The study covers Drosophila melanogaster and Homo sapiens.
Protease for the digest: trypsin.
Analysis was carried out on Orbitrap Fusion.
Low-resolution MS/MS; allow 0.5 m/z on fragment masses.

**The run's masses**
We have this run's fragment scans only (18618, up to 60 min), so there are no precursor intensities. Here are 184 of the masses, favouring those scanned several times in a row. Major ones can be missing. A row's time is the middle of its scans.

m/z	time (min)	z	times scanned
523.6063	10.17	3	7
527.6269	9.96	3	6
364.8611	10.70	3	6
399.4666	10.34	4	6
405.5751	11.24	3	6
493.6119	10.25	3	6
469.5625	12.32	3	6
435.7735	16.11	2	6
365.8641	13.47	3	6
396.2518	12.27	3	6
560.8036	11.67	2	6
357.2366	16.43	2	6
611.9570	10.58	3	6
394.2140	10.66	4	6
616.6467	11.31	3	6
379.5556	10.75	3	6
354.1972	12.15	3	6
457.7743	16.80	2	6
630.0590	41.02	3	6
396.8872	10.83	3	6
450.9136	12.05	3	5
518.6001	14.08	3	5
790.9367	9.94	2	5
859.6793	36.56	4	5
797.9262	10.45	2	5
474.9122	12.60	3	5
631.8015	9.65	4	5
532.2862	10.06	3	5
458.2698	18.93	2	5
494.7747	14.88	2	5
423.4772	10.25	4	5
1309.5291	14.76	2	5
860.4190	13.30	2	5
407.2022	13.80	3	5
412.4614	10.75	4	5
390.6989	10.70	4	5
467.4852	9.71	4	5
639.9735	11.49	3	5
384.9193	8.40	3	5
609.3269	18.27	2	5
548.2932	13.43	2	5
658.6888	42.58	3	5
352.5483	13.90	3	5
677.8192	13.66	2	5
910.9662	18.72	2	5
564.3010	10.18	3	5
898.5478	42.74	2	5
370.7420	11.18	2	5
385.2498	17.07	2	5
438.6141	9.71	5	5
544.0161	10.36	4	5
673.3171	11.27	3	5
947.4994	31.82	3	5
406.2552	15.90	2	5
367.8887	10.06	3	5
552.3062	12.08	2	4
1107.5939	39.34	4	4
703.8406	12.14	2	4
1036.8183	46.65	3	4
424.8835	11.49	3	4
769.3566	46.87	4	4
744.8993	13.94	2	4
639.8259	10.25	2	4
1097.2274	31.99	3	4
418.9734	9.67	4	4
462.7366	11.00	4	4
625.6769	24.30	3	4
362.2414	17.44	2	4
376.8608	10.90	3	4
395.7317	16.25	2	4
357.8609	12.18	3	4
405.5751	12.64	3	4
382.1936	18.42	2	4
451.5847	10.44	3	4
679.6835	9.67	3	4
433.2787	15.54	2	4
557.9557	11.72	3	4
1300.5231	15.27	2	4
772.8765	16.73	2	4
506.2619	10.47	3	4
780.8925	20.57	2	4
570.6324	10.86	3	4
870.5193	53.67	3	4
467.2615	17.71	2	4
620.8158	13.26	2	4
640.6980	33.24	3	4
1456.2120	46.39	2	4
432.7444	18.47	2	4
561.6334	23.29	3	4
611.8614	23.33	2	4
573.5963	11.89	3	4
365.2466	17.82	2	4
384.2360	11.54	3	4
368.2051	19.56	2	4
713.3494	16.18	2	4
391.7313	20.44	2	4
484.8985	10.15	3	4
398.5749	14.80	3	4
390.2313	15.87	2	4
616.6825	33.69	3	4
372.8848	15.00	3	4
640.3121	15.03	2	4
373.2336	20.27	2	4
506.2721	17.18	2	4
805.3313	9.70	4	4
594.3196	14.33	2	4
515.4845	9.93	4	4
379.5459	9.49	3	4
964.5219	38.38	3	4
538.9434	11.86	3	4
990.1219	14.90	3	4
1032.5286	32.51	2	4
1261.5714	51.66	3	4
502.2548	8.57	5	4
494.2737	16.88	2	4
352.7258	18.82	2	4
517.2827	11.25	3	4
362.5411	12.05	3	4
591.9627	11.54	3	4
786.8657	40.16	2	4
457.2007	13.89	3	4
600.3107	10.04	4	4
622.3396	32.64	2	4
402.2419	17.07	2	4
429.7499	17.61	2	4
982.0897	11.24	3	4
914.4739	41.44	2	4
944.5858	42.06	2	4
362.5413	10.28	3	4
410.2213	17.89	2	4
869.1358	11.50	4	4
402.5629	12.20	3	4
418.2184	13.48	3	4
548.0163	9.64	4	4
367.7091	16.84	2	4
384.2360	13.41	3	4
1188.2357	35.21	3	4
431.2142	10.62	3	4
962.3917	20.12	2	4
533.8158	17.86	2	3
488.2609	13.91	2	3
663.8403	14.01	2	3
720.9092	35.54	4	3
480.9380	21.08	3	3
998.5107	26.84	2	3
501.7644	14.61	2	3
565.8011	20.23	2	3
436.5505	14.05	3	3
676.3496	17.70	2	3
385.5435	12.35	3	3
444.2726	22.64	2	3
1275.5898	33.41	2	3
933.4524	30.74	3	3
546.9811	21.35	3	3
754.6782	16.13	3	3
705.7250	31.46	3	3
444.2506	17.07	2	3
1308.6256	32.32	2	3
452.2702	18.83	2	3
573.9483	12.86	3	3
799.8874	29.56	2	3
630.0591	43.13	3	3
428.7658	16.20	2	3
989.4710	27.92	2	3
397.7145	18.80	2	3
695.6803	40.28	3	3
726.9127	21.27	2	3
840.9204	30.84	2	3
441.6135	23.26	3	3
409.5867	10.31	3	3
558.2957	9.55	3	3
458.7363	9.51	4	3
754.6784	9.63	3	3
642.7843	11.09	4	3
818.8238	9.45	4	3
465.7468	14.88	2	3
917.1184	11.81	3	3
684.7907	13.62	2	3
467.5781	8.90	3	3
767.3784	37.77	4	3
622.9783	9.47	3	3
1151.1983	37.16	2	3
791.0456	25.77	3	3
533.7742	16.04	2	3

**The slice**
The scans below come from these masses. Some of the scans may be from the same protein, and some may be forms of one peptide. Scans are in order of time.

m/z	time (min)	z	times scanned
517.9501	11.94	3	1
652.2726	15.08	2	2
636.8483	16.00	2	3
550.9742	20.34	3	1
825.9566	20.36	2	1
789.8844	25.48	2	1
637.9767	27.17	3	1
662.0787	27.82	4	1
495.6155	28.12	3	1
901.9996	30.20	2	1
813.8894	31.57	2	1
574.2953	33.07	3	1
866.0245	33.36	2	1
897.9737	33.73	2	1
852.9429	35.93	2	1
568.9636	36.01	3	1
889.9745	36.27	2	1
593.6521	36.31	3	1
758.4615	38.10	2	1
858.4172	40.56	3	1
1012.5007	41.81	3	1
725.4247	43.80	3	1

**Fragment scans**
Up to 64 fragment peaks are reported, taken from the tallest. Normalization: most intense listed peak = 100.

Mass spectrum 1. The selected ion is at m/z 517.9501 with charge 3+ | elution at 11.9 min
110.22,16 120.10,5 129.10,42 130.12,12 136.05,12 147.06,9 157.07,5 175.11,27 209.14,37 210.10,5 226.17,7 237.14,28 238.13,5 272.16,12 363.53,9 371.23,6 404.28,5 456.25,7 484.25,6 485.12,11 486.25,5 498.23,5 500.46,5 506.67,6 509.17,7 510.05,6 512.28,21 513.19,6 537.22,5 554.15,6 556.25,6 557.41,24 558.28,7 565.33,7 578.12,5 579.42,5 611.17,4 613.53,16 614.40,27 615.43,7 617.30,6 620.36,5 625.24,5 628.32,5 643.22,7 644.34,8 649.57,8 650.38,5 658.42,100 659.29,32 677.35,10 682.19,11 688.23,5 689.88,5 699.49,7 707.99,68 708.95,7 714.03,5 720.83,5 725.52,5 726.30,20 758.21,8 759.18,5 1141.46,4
Rank 1: HVSDAIRDQLNKR
Estimated probability: 0.99
Matched peaks:
658.42: y5
707.99: y12(2+)
209.14: a2
659.29: y5+i
237.14: b2
175.11: y1
557.41: y9(2+)
649.57: y11-H2O(2+)
157.07: y1-H2O
625.24: b11(2+)

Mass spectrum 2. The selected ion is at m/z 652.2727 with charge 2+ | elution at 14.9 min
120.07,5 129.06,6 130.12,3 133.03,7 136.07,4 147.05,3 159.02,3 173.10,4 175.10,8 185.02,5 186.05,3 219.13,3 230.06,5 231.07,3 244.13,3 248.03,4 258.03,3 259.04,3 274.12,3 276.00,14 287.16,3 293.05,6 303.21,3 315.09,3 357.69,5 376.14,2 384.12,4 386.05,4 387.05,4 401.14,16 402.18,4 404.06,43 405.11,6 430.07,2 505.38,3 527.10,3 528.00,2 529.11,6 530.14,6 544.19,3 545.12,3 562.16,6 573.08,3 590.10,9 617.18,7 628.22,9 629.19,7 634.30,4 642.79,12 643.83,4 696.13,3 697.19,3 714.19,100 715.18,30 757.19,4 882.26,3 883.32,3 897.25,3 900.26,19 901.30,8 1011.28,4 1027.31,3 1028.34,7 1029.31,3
Rank 1: C[Carbamidomethyl]DQWPSEPER
Estimated probability: 0.99
Matched peaks:
714.19: y6
404.06: b3
715.18: y6+i
900.26: y7
401.14: y3
276.00: b2
590.10: b4
901.30: y7+i
175.10: y1
133.03: a1
1028.34: y8
617.18: y5
405.11: b3+i
562.16: a4
530.14: y4
387.05: b3-NH3
384.12: y3-NH3
757.19: b6-NH3
402.18: y3+i
248.03: a2
386.05: b3-H2O
697.19: y6-NH3
258.03: b2-H2O
159.02: immonium W
883.32: y7-NH3
573.08: b4-NH3
882.26: y7-H2O
1029.31: y8+i

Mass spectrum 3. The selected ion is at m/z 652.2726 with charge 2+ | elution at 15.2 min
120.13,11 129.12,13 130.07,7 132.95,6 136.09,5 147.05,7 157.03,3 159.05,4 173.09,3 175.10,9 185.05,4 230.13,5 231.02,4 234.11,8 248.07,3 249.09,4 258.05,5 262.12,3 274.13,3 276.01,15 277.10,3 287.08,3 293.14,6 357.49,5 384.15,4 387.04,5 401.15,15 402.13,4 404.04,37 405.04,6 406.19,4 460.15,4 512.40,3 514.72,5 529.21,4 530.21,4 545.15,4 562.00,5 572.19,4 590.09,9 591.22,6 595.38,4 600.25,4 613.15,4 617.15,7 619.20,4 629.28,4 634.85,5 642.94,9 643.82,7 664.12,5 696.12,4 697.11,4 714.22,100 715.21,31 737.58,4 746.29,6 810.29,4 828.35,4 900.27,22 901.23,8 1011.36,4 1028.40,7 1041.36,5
The same precursor as scan 2 and at about the same time. The peaks in common include that scan's b4, y1, y3, y4, y5, y6, y7 and y8.
Rank 1: C[Carbamidomethyl]DQWPSEPER
Estimated probability: 0.99
Matched peaks:
714.22: y6
404.04: b3
715.21: y6+i
900.27: y7
401.15: y3
276.01: b2
590.09: b4
642.94: precursor-H2O(2+)
175.10: y1
901.23: y7+i
617.15: y5
1028.40: y8
132.95: a1
405.04: b3+i
258.05: b2-H2O
387.04: b3-NH3
530.21: y4
1011.36: y8-NH3
384.15: y3-NH3
159.05: immonium W
600.25: y5-NH3
402.13: y3+i
248.07: a2
287.08: y2-NH3
157.03: y1-H2O

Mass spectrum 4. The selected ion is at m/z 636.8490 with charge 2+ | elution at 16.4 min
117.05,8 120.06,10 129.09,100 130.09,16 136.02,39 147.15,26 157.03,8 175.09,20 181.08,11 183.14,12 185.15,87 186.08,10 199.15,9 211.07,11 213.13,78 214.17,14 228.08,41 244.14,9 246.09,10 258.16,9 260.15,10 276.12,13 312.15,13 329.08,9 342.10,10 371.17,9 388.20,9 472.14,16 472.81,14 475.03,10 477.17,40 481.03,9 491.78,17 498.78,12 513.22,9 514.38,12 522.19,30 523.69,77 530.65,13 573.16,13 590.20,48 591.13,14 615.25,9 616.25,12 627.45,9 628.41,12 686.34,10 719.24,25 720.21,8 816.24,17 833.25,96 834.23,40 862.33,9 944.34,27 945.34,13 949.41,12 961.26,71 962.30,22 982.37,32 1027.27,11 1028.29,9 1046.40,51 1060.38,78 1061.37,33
Rank 1: LVVQNELSNTR
Estimated probability: 0.99
Matched peaks:
833.25: y7
185.15: a2
213.13: b2
1060.38: y9
961.26: y8
590.20: y5
477.17: y4
834.23: y7+i
1061.37: y9+i
944.34: y8-NH3
719.24: y6
962.30: y8+i
175.09: y1
816.24: y7-NH3
591.13: y5+i
945.34: y8-NH3+i
312.15: b3
573.16: y5-NH3
276.12: y2
530.65: y9(2+)
157.03: y1-H2O
720.21: y6+i

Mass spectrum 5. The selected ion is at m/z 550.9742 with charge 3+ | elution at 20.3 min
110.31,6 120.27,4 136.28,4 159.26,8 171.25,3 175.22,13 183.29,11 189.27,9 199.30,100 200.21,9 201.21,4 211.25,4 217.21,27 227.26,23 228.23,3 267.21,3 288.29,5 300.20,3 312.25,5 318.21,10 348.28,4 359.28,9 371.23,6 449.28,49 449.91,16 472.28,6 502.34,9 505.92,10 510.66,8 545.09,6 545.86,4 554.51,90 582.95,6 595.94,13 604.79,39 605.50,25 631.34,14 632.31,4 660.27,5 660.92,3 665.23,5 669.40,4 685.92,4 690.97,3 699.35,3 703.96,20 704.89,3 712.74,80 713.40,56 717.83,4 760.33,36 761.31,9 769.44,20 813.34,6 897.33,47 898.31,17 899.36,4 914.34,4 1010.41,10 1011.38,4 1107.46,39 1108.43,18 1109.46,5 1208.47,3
Rank 1: IISETPIHEETLLR
Estimated probability: 0.99
Matched peaks:
199.30: a2
554.51: y9(2+)
712.74: y12(2+)
449.28: y7(2+)
897.33: y7
604.79: y10(2+)
1107.46: y9
760.33: y6
227.26: b2
769.44: y13(2+)
703.96: y12-H2O(2+)
1108.43: y9+i
898.31: y7+i
631.34: y5
175.22: y1
595.94: y10-H2O(2+)
1010.41: y8
505.92: y8(2+)
761.31: y6+i
502.34: y4
510.66: b9(2+)
288.29: y2
669.40: y11(2+)
1011.38: y8+i
632.31: y5+i
1208.47: y10

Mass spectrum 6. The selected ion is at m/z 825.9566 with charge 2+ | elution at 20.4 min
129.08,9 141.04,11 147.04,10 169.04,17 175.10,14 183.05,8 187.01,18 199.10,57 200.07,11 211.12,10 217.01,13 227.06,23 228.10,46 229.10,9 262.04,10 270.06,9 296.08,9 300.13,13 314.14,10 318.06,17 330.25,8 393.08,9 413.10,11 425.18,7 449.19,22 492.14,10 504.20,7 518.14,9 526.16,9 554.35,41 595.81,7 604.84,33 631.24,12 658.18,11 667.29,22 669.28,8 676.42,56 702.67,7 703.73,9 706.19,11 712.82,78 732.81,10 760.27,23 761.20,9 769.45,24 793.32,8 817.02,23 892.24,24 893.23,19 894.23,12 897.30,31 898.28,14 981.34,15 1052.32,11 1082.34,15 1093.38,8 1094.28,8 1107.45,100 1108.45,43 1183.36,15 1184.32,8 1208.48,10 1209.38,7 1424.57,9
Same neutral mass as scan 5, in a different charge state and at about the same time. Shared peaks include scan 5's y7(2+), y9, y9(2+), y10, y10(2+), y11(2+), y12(2+) and y13(2+).
Rank 1: IISETPIHEETLLR
Estimated probability: 0.99
Matched peaks:
1107.45: y9
712.82: y12(2+)
199.10: a2
1108.45: y9+i
554.35: y9(2+)
604.84: y10(2+)
897.30: y7
769.45: y13(2+)
817.02: precursor-H2O(2+)
227.06: b2
760.27: y6
449.19: y7(2+)
175.10: y1
898.28: y7+i
631.24: y5
314.14: b3
1208.48: y10
296.08: b3-H2O
526.16: b5-H2O
1424.57: y12
270.06: y2-H2O
761.20: y6+i
669.28: y11(2+)
595.81: y10-H2O(2+)
425.18: b4-H2O
1209.38: y10+i

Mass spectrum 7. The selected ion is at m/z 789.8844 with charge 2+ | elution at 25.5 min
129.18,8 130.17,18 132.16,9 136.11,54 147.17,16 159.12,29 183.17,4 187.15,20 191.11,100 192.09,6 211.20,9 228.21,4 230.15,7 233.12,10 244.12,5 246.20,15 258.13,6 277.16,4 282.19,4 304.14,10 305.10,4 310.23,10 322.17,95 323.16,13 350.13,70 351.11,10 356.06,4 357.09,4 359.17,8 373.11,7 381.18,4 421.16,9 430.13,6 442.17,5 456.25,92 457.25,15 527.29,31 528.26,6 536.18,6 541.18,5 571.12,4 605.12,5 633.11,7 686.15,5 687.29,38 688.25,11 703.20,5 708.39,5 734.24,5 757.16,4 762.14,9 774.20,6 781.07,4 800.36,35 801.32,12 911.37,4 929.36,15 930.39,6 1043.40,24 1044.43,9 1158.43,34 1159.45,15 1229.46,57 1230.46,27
Rank 1: YWADNELC[Carbamidomethyl]APLVK
Estimated probability: 0.99
Matched peaks:
322.17: a2
456.25: y4
350.13: b2
1229.46: y11
687.29: y6
800.36: y7
1158.43: y10
527.29: y5
159.12: immonium W
1230.46: y11+i
1043.40: y9
147.17: y1
929.36: y8
246.20: y2
457.25: y4+i
1159.45: y10+i
801.32: y7+i
688.25: y6+i
351.11: b2+i
1044.43: y9+i
762.14: b6-NH3
421.16: b3
359.17: y3
633.11: b5-NH3
528.26: y5+i
930.39: y8+i
536.18: b4
708.39: y12(2+)
228.21: y2-H2O
911.37: y8-H2O

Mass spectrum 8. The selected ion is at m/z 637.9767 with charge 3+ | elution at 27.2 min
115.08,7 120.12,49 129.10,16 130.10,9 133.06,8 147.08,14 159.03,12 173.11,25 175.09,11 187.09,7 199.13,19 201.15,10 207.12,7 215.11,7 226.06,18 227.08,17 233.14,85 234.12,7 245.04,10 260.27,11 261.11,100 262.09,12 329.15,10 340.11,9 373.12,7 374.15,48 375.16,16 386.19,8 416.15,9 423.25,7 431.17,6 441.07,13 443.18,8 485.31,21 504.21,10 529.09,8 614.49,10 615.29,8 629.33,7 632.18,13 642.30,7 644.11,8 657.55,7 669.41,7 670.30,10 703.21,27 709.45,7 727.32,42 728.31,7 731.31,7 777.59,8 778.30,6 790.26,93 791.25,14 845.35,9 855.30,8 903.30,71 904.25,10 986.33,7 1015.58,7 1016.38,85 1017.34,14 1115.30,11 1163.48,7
Rank 1: EDLTPQIEMFEFKER
Estimated probability: 0.99
Matched peaks:
120.12: immonium F
727.32: y11(2+)
632.18: precursor-H2O(3+)
441.07: b4-H2O
1115.30: y8
175.09: y1
245.04: b2
340.11: b3-H2O
855.30: y6
529.09: b9(2+)
986.33: y7
431.17: a4

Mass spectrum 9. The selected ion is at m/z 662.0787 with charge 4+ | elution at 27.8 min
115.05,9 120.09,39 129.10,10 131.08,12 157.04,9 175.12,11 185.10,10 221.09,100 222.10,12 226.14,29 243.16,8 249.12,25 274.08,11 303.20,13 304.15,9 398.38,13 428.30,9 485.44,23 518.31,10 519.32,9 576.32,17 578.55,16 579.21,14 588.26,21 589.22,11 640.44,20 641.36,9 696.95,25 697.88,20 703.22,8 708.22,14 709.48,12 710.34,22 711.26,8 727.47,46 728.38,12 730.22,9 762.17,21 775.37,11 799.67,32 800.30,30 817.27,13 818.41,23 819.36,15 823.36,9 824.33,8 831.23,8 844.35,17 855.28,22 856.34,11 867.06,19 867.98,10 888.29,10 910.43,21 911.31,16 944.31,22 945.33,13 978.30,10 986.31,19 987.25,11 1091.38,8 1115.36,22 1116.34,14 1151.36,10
Relative to scan 8, this peptide measures about 733.38 Da heavier. Shared peaks include that scan's y1, y6, y7, y8 and y11(2+). Moved by the same mass: scan 8's b2 to 978.30 (b8 here).
Rank 1: TFLSEREDLTPQIEMFEFKER
Estimated probability: 0.99
Matched peaks:
221.09: a2
727.47: y11(2+)
120.09: immonium F
799.67: y19(3+)
249.12: b2
855.28: y6
1115.36: y8
986.31: y7
579.21: y4
708.22: y5
1116.34: y8+i
709.48: b12(2+)
987.25: y7+i
175.12: y1
856.34: y6+i
978.30: b8
428.30: y6(2+)
1091.38: b9

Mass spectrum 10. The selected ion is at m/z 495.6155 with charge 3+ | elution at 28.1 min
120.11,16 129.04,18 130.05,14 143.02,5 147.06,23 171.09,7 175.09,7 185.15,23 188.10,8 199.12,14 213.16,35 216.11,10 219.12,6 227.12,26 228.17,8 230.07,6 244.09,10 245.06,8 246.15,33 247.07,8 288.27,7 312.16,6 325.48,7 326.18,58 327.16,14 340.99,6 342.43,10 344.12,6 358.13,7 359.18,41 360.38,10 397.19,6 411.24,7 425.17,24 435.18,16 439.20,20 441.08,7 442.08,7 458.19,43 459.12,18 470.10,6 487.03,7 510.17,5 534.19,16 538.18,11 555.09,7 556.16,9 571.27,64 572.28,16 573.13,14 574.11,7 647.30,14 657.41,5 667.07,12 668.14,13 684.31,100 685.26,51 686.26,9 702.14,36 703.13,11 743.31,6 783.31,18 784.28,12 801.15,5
Rank 1: NTQDNEVLLVLVK
Estimated probability: 0.99
Matched peaks:
684.31: y6
571.27: y5
685.26: y6+i
458.19: y4
359.18: y3
702.14: b6
246.15: y2
147.06: y1
129.04: y1-H2O
572.28: y5+i
703.13: b6+i
216.11: b2
556.16: b5-NH3
188.10: a2
441.08: b4-H2O
344.12: b3
801.15: b7

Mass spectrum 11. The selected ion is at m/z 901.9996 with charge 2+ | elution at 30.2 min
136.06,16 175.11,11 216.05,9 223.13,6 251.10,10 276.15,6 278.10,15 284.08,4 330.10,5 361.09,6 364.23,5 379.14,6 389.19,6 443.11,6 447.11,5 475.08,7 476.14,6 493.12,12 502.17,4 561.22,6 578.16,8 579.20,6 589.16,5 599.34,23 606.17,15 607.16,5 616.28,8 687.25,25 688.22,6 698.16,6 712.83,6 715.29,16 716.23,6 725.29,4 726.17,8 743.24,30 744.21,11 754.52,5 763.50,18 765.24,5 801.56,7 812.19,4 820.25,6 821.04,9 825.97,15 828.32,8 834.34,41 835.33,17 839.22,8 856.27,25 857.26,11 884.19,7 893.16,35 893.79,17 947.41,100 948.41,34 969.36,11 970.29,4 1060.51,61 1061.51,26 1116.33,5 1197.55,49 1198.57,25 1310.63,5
Rank 1: YNTNLHILFANLLTR
Estimated probability: 0.99
Matched peaks:
947.41: y8
1060.51: y9
1197.55: y10
834.34: y7
893.16: precursor-H2O(2+)
948.41: y8+i
743.24: b6
1061.51: y9+i
1198.57: y10+i
856.27: b7
687.25: y6
599.34: y10(2+)
763.50: y13(2+)
835.33: y7+i
715.29: a6
278.10: b2
606.17: b5
493.12: b4
744.21: b6+i
969.36: b8
175.11: y1
857.26: b7+i
726.17: b6-NH3
828.32: a7
839.22: b7-NH3
616.28: y5
578.16: a5
475.08: b4-H2O
389.19: y3
712.83: y12(2+)
379.14: b3
276.15: y2
820.25: y14(2+)
688.22: y6+i
361.09: b3-H2O
607.16: b5+i
1116.33: b9
589.16: b5-NH3
1310.63: y11
502.17: y4
970.29: b8+i
725.29: b6-H2O

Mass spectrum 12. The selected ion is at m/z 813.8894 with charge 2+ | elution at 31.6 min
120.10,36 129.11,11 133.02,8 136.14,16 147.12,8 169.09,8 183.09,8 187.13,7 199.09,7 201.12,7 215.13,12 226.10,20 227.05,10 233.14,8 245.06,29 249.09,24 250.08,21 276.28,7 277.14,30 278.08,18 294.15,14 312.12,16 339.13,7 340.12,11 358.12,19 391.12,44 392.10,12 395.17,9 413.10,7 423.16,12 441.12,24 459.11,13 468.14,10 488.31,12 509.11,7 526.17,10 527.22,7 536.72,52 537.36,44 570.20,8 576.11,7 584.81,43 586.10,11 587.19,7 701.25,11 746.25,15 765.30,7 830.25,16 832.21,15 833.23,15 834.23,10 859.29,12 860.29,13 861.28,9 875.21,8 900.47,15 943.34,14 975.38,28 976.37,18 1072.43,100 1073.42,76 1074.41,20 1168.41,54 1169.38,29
Compared with scan 8, the neutral mass is about 285.14 Da lighter. The peaks in common include that scan's b2. Shifted by that mass, divided by the ion's charge: scan 8's y6 to 570.20 (y4 here), y7 to 701.25 (y5 here), y8 to 830.25 (y6 here), y11(2+) to 584.81 (y9(2+) here).
Rank 1: EDLTPQIEMFEFK
Estimated probability: 0.99
Matched peaks:
1168.41: y9
536.72: y8(2+)
584.81: y9(2+)
120.10: immonium F
277.14: y2-NH3
245.06: b2
1169.38: y9+i
441.12: b4-H2O
358.12: b3
830.25: y6
294.15: y2
943.34: y7
459.11: b4
423.16: y3
340.12: b3-H2O
701.25: y5
129.11: y1-H2O
147.12: y1
570.20: y4
276.28: y2-H2O

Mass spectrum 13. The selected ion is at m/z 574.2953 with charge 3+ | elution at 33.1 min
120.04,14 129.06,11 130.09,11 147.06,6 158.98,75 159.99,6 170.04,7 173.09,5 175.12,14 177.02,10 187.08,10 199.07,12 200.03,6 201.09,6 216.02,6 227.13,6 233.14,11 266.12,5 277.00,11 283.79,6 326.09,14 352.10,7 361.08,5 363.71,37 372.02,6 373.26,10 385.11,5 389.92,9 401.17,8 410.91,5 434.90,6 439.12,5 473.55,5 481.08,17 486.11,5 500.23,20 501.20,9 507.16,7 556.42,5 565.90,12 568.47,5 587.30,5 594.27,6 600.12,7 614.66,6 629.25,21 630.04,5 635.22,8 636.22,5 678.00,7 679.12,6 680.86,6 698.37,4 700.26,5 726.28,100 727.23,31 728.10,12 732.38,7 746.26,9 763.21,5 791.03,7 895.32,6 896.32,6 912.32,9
Rank 1: GFM[Oxidation]EISQWPEVLLR
Estimated probability: 0.99
Matched peaks:
726.28: y6
158.98: immonium W
363.71: y6(2+)
727.23: y6+i
629.25: y5
500.23: y4
481.08: b4
120.04: immonium F
175.12: y1
177.02: a2
912.32: y7
401.17: y3
352.10: b3
594.27: b5

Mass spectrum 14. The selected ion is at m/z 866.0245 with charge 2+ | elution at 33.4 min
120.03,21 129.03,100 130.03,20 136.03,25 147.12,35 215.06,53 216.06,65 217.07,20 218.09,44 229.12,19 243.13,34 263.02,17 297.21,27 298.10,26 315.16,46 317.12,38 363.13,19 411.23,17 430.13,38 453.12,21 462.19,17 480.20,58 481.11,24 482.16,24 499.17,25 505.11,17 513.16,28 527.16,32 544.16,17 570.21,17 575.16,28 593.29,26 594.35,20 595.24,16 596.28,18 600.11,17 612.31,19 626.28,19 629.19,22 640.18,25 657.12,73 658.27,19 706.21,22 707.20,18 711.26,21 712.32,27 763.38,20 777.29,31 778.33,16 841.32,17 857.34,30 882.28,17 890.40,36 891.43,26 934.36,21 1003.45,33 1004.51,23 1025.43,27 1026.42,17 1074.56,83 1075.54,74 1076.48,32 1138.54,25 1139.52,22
Rank 1: SKVDNIALLALIYVAK
Estimated probability: 0.99
Matched peaks:
129.03: y1-H2O
1074.56: y10
657.12: b6
216.06: b2
480.20: y4
315.16: b3
218.09: y2
430.13: b4
317.12: y3
890.40: y8
147.12: y1
1003.45: y9
527.16: b5-NH3
777.29: y7
857.34: precursor-H2O(2+)
1025.43: b10
297.21: b3-H2O
891.43: y8+i
593.29: y5
1138.54: b11
136.03: immonium Y
640.18: b6-NH3
481.11: y4+i
1004.51: y9+i
706.21: y6
629.19: a6
1139.52: b11+i
711.26: b7-NH3
658.27: b6+i
544.16: b5
841.32: b8
1026.42: b10+i
462.19: y4-H2O
778.33: y7+i

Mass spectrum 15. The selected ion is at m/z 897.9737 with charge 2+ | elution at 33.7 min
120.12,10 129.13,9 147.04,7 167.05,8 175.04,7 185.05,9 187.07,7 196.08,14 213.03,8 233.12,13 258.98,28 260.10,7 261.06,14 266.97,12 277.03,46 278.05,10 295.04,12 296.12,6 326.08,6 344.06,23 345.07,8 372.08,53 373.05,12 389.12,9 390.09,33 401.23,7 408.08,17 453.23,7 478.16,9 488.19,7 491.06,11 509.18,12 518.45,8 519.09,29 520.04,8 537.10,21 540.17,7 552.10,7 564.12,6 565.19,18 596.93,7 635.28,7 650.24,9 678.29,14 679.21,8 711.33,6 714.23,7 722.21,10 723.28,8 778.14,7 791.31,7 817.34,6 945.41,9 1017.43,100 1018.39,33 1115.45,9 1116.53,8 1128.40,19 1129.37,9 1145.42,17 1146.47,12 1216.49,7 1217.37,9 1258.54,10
Rank 1: EM[Oxidation]IFLQPEILSTVMK
Estimated probability: 0.99
Matched peaks:
1017.43: y9
372.08: b3-H2O
277.03: b2
1018.39: y9+i
390.09: b3
519.09: b4-H2O
258.98: b2-H2O
537.10: b4
1128.40: y10-NH3
565.19: y5
1145.42: y10
678.29: y6
261.06: y2-NH3
1146.47: y10+i
509.18: a4 or y9(2+)
373.05: b3-H2O+i
278.05: y2
1258.54: y11
120.12: immonium F
478.16: y4
650.24: b5
1129.37: y10-NH3+i
520.04: b4-H2O+i
679.21: y6+i
791.31: y7
147.04: y1
778.14: b6

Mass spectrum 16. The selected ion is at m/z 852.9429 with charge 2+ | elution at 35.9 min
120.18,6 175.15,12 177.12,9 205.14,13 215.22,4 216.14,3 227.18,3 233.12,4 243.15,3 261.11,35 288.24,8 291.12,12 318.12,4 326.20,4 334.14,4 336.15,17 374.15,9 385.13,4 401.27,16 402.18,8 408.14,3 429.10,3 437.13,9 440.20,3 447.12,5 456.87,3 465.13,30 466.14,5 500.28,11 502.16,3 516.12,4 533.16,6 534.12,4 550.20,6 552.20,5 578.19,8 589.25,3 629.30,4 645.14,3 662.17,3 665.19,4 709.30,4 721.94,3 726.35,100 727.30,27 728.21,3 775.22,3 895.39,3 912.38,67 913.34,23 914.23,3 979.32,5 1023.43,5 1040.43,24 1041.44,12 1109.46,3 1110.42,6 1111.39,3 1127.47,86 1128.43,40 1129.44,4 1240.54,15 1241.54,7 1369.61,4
Compared with scan 13, the neutral mass is about 15.99 Da lighter. Shared peaks include that scan's y1, y3, y4, y5, y6 and y7. Shifted by that mass: scan 13's b3 to 336.15, b4 to 465.13, b5 to 578.19.
Rank 1: GFMEISQWPEVLLR
Estimated probability: 0.99
Matched peaks:
726.35: y6
1127.47: y9
912.38: y7
1128.43: y9+i
465.13: b4
727.30: y6+i
1040.43: y8
913.34: y7+i
336.15: b3
401.27: y3
1240.54: y10
205.14: b2
1041.44: y8+i
175.15: y1
500.28: y4
437.13: a4
177.12: a2
288.24: y2
578.19: b5
1241.54: y10+i
550.20: a5
120.18: immonium F
1023.43: y8-NH3
979.32: b8
466.14: b4+i
447.12: b4-H2O
629.30: y5
1369.61: y11
665.19: b6
318.12: b3-H2O
709.30: y6-NH3
775.22: b7-H2O
456.87: y7(2+)
1109.46: y9-H2O
895.39: y7-NH3

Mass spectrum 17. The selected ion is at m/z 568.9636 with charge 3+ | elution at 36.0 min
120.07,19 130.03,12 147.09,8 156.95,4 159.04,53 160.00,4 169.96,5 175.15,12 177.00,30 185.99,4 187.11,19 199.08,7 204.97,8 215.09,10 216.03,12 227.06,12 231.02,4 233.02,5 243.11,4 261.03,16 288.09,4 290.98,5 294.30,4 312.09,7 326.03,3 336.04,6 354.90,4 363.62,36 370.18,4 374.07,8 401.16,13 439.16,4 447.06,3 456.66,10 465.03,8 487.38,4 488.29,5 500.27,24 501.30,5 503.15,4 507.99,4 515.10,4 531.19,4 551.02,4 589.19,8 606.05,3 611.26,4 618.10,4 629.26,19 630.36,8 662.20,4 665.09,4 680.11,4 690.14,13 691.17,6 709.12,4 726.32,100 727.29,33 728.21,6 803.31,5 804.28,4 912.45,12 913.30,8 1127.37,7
The same neutral mass as scan 16, at another charge and at about the same time. Shared peaks include scan 16's y1, y2, y3, y4, y5, y6, y7 and y7(2+).
Rank 1: GFMEISQWPEVLLR
Estimated probability: 0.99
Matched peaks:
726.32: y6
159.04: immonium W
363.62: y6(2+)
727.29: y6+i
177.00: a2
500.27: y4
629.26: y5
120.07: immonium F
401.16: y3
175.15: y1
912.45: y7
456.66: y7(2+)
204.97: b2
913.30: y7+i
465.03: b4
630.36: y5+i
336.04: b3
501.30: y4+i
288.09: y2
611.26: y5-H2O
156.95: y1-H2O
665.09: b6
447.06: b4-H2O

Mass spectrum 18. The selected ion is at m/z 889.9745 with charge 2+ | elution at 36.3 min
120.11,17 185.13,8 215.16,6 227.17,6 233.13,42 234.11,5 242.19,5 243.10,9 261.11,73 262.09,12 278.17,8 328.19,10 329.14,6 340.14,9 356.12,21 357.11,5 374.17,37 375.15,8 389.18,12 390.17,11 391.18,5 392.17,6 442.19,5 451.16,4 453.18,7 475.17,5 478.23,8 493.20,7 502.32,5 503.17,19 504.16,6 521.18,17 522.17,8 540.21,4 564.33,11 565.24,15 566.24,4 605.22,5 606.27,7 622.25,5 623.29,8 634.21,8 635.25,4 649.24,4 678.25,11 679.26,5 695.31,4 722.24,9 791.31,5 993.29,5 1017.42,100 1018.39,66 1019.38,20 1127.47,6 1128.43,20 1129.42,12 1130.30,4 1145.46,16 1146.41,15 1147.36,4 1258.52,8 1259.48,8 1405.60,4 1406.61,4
Relative to scan 15, this peptide measures about 16.00 Da lighter. Recurring here: that scan's y2, y4, y5, y6, y7, y9, y10 and y11. Shifted by that mass: that scan's b2 to 261.11, b3 to 374.17, b4 to 521.18, b5 to 634.21.
Rank 1: EMIFLQPEILSTVMK
Estimated probability: 0.99
Matched peaks:
1017.42: y9
261.11: b2
1018.39: y9+i
233.13: a2
374.17: b3
356.12: b3-H2O
1128.43: y10-NH3
503.17: b4-H2O
521.18: b4
120.11: immonium F
1145.46: y10
565.24: y5
1146.41: y10+i
1129.42: y10-NH3+i
564.33: y10-H2O(2+)
678.25: y6
243.10: b2-H2O
1258.52: y11
375.15: b3+i
634.21: b5
1259.48: y11+i
278.17: y2
522.17: b4+i
478.23: y4
493.20: a4
606.27: a5
1127.47: y10-H2O
504.16: b4-H2O+i
357.11: b3-H2O+i
679.26: y6+i
791.31: y7
566.24: y5+i
1406.61: y12+i
1405.60: y12

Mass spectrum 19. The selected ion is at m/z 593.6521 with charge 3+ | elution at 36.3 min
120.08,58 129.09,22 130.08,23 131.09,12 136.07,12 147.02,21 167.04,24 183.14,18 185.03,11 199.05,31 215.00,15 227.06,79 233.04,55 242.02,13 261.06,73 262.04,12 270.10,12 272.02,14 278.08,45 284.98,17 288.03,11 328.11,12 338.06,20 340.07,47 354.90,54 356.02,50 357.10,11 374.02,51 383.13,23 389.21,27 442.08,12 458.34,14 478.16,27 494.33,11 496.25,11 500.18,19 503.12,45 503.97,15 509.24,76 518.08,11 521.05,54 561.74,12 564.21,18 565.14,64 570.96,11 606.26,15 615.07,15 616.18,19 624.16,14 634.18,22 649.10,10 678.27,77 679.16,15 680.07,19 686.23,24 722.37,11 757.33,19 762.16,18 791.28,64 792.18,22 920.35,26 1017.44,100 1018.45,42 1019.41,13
Same neutral mass as scan 18, at another charge and at about the same time. Shared peaks include that scan's b4, b5, y2, y4, y5, y6, y7 and y9.
Rank 1: EMIFLQPEILSTVMK
Estimated probability: 0.99
Matched peaks:
1017.44: y9
678.27: y6
509.24: y9(2+)
261.06: b2
565.14: y5
791.28: y7
120.08: immonium F
233.04: a2
521.05: b4
374.02: b3
503.12: b4-H2O
278.08: y2
1018.45: y9+i
478.16: y4
920.35: y8
634.18: b5
792.18: y7+i
147.02: y1
616.18: b5-H2O
762.16: b6
503.97: b4-H2O+i
679.16: y6+i

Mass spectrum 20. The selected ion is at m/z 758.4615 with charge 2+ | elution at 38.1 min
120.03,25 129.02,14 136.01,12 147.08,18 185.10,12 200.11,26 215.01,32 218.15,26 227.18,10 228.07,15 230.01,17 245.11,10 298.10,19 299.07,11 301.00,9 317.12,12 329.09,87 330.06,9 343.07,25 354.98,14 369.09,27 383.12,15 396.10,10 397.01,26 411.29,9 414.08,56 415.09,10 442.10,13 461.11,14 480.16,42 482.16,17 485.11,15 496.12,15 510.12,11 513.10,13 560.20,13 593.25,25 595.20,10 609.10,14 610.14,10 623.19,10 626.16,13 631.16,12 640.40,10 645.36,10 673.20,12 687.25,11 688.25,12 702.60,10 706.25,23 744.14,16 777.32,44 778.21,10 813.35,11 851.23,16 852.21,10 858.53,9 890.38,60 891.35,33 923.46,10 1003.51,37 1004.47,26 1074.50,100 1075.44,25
Compared with scan 14, the neutral mass is about 215.13 Da lighter. Recurring here: that scan's y3, y4, y5, y6, y7, y8, y9 and y10. Shifted by that mass: that scan's b4 to 215.01 (b2 here), b5 to 329.09 (b3 here), b6 to 442.10 (b4 here), b8 to 626.16 (b6 here), b11 to 923.46 (b9 here).
Rank 1: VDNIALLALIYVAK
Estimated probability: 0.99
Matched peaks:
1074.50: y10
329.09: b3
890.38: y8
414.08: a4
777.32: y7
480.16: y4
1003.51: y9
891.35: y8+i
215.01: b2
200.11: y2-H2O
1004.47: y9+i
218.15: y2
593.25: y5
1075.44: y10+i
706.25: y6
147.08: y1
485.11: a5
496.12: b5-NH3
129.02: y1-H2O
609.10: b6-NH3
513.10: b5
626.16: b6
442.10: b4
688.25: y6-H2O
317.12: y3
136.01: immonium Y
778.21: y7+i
923.46: b9
301.00: a3

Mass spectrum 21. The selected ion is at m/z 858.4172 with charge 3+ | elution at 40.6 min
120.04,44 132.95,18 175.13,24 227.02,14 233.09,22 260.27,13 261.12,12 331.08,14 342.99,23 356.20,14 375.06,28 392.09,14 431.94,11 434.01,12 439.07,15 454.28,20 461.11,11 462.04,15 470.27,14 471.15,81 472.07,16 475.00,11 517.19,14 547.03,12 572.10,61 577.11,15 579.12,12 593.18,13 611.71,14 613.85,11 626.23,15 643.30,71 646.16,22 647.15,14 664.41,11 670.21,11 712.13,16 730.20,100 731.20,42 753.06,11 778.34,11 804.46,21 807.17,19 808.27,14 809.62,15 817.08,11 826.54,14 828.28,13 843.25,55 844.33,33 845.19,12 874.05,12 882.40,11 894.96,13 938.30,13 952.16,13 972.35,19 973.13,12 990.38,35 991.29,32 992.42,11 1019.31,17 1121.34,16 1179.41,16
Rank 1: IFNSMVDIVC[Carbamidomethyl]LC[Carbamidomethyl]MFLSATPQAR
Estimated probability: 0.99
Matched peaks:
730.20: y7
471.15: y4
643.30: y6
572.10: y5
843.25: y8
120.04: immonium F
731.20: y7+i
990.38: y9
844.33: y8+i
375.06: b3
233.09: a2
972.35: y9-H2O
807.17: b7
1019.31: b9
472.07: y4+i
1179.41: b10
1121.34: y10
462.04: b4
593.18: b5

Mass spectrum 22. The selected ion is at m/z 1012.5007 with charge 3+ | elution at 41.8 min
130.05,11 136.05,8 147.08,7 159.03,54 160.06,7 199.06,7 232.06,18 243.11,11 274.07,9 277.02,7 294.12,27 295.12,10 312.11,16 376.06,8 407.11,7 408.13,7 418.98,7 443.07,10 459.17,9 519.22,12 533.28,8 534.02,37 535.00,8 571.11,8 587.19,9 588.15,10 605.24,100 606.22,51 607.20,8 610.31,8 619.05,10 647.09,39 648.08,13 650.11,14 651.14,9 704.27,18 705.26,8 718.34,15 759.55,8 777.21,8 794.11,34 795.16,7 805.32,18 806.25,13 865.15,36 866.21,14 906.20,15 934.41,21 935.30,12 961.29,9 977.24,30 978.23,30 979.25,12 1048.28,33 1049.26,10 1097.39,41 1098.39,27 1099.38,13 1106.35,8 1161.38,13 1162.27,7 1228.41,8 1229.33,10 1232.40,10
Rank 1: LYNQMSQIQLDTVSWMYETVPTLFK
Estimated probability: 0.99
Matched peaks:
605.24: y5
159.03: immonium W
606.22: y5+i
1097.39: y9
865.15: b7
978.23: b8
1098.39: y9+i
294.12: y2
934.41: y8
805.32: y7
704.27: y6
718.34: b12(2+)
866.21: b7+i
650.11: b5
935.30: y8+i
979.25: b8+i
519.22: b4
588.15: y5-NH3
587.19: y5-H2O
705.26: y6+i
1228.41: y10
1106.35: b9
610.31: b10(2+)
136.05: immonium Y
407.11: y3
147.08: y1

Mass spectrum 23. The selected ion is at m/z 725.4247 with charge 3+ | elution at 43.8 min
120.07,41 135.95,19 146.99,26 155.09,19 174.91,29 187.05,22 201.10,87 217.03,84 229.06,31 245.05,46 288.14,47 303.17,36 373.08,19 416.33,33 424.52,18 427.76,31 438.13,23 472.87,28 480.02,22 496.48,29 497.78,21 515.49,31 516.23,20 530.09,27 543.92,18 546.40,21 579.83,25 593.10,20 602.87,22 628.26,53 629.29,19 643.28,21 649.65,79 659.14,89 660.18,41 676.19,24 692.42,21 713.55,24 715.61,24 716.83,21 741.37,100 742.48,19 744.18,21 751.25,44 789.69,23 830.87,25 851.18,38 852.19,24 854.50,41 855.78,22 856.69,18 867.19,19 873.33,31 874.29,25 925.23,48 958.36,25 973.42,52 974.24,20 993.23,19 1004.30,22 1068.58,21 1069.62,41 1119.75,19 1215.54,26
Rank 1: DIPFSIANTFDVLLLVIKR
Estimated probability: 0.99
Matched peaks:
741.37: y6
659.14: y11(2+)
201.10: a2
649.65: y17(3+)
628.26: y5
973.42: y17(2+)
925.23: y16(2+)
751.25: y13(2+)
854.50: y7
120.07: immonium F
851.18: y15(2+)
303.17: y2
416.33: y3
515.49: y4
427.76: y7(2+)
229.06: b2
174.91: y1
1215.54: y10
830.87: b15(2+)
480.02: b9(2+)
744.18: b7
1068.58: y9
629.29: y5+i
742.48: y6+i

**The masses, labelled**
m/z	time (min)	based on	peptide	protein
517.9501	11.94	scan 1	HVSDAIRDQLNKR	IntS1
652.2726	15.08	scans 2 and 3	C[Carbamidomethyl]DQWPSEPER	IntS1
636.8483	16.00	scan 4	LVVQNELSNTR	IntS1
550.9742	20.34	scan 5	IISETPIHEETLLR	IntS1
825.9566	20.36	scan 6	IISETPIHEETLLR	IntS1
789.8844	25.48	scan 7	YWADNELC[Carbamidomethyl]APLVK	IntS1
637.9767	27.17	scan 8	EDLTPQIEMFEFKER	IntS1
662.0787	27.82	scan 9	TFLSEREDLTPQIEMFEFKER	IntS1
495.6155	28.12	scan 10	NTQDNEVLLVLVK	IntS1
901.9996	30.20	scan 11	YNTNLHILFANLLTR	IntS1
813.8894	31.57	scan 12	EDLTPQIEMFEFK	IntS1
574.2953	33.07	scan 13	GFM[Oxidation]EISQWPEVLLR	IntS1
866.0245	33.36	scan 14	SKVDNIALLALIYVAK	IntS1
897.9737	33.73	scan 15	EM[Oxidation]IFLQPEILSTVMK	IntS1
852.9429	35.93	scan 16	GFMEISQWPEVLLR	IntS1
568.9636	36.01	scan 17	GFMEISQWPEVLLR	IntS1
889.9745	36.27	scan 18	EMIFLQPEILSTVMK	IntS1
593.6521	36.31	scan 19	EMIFLQPEILSTVMK	IntS1
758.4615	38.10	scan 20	VDNIALLALIYVAK	IntS1
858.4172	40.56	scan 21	IFNSMVDIVC[Carbamidomethyl]LC[Carbamidomethyl]MFLSATPQAR	IntS1
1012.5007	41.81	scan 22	LYNQMSQIQLDTVSWMYETVPTLFK	IntS1
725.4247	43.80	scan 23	DIPFSIANTFDVLLLVIKR	IntS1

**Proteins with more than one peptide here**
- Scans 1, 2, 3, 4, 5, 6, 7, 8, 9, 10, 11, 12, 13, 14, 15, 16, 17, 18, 19, 20, 21, 22 and 23: 17 peptides of Integrator complex subunit 1 (IntS1, Q9W1C5). These scans cover residues 131-146, 175-203, 214-226, 305-317, 376-388, 406-431, 495-537, 558-582, 607-616, 622-635 and 644-662 of its 2053 residues.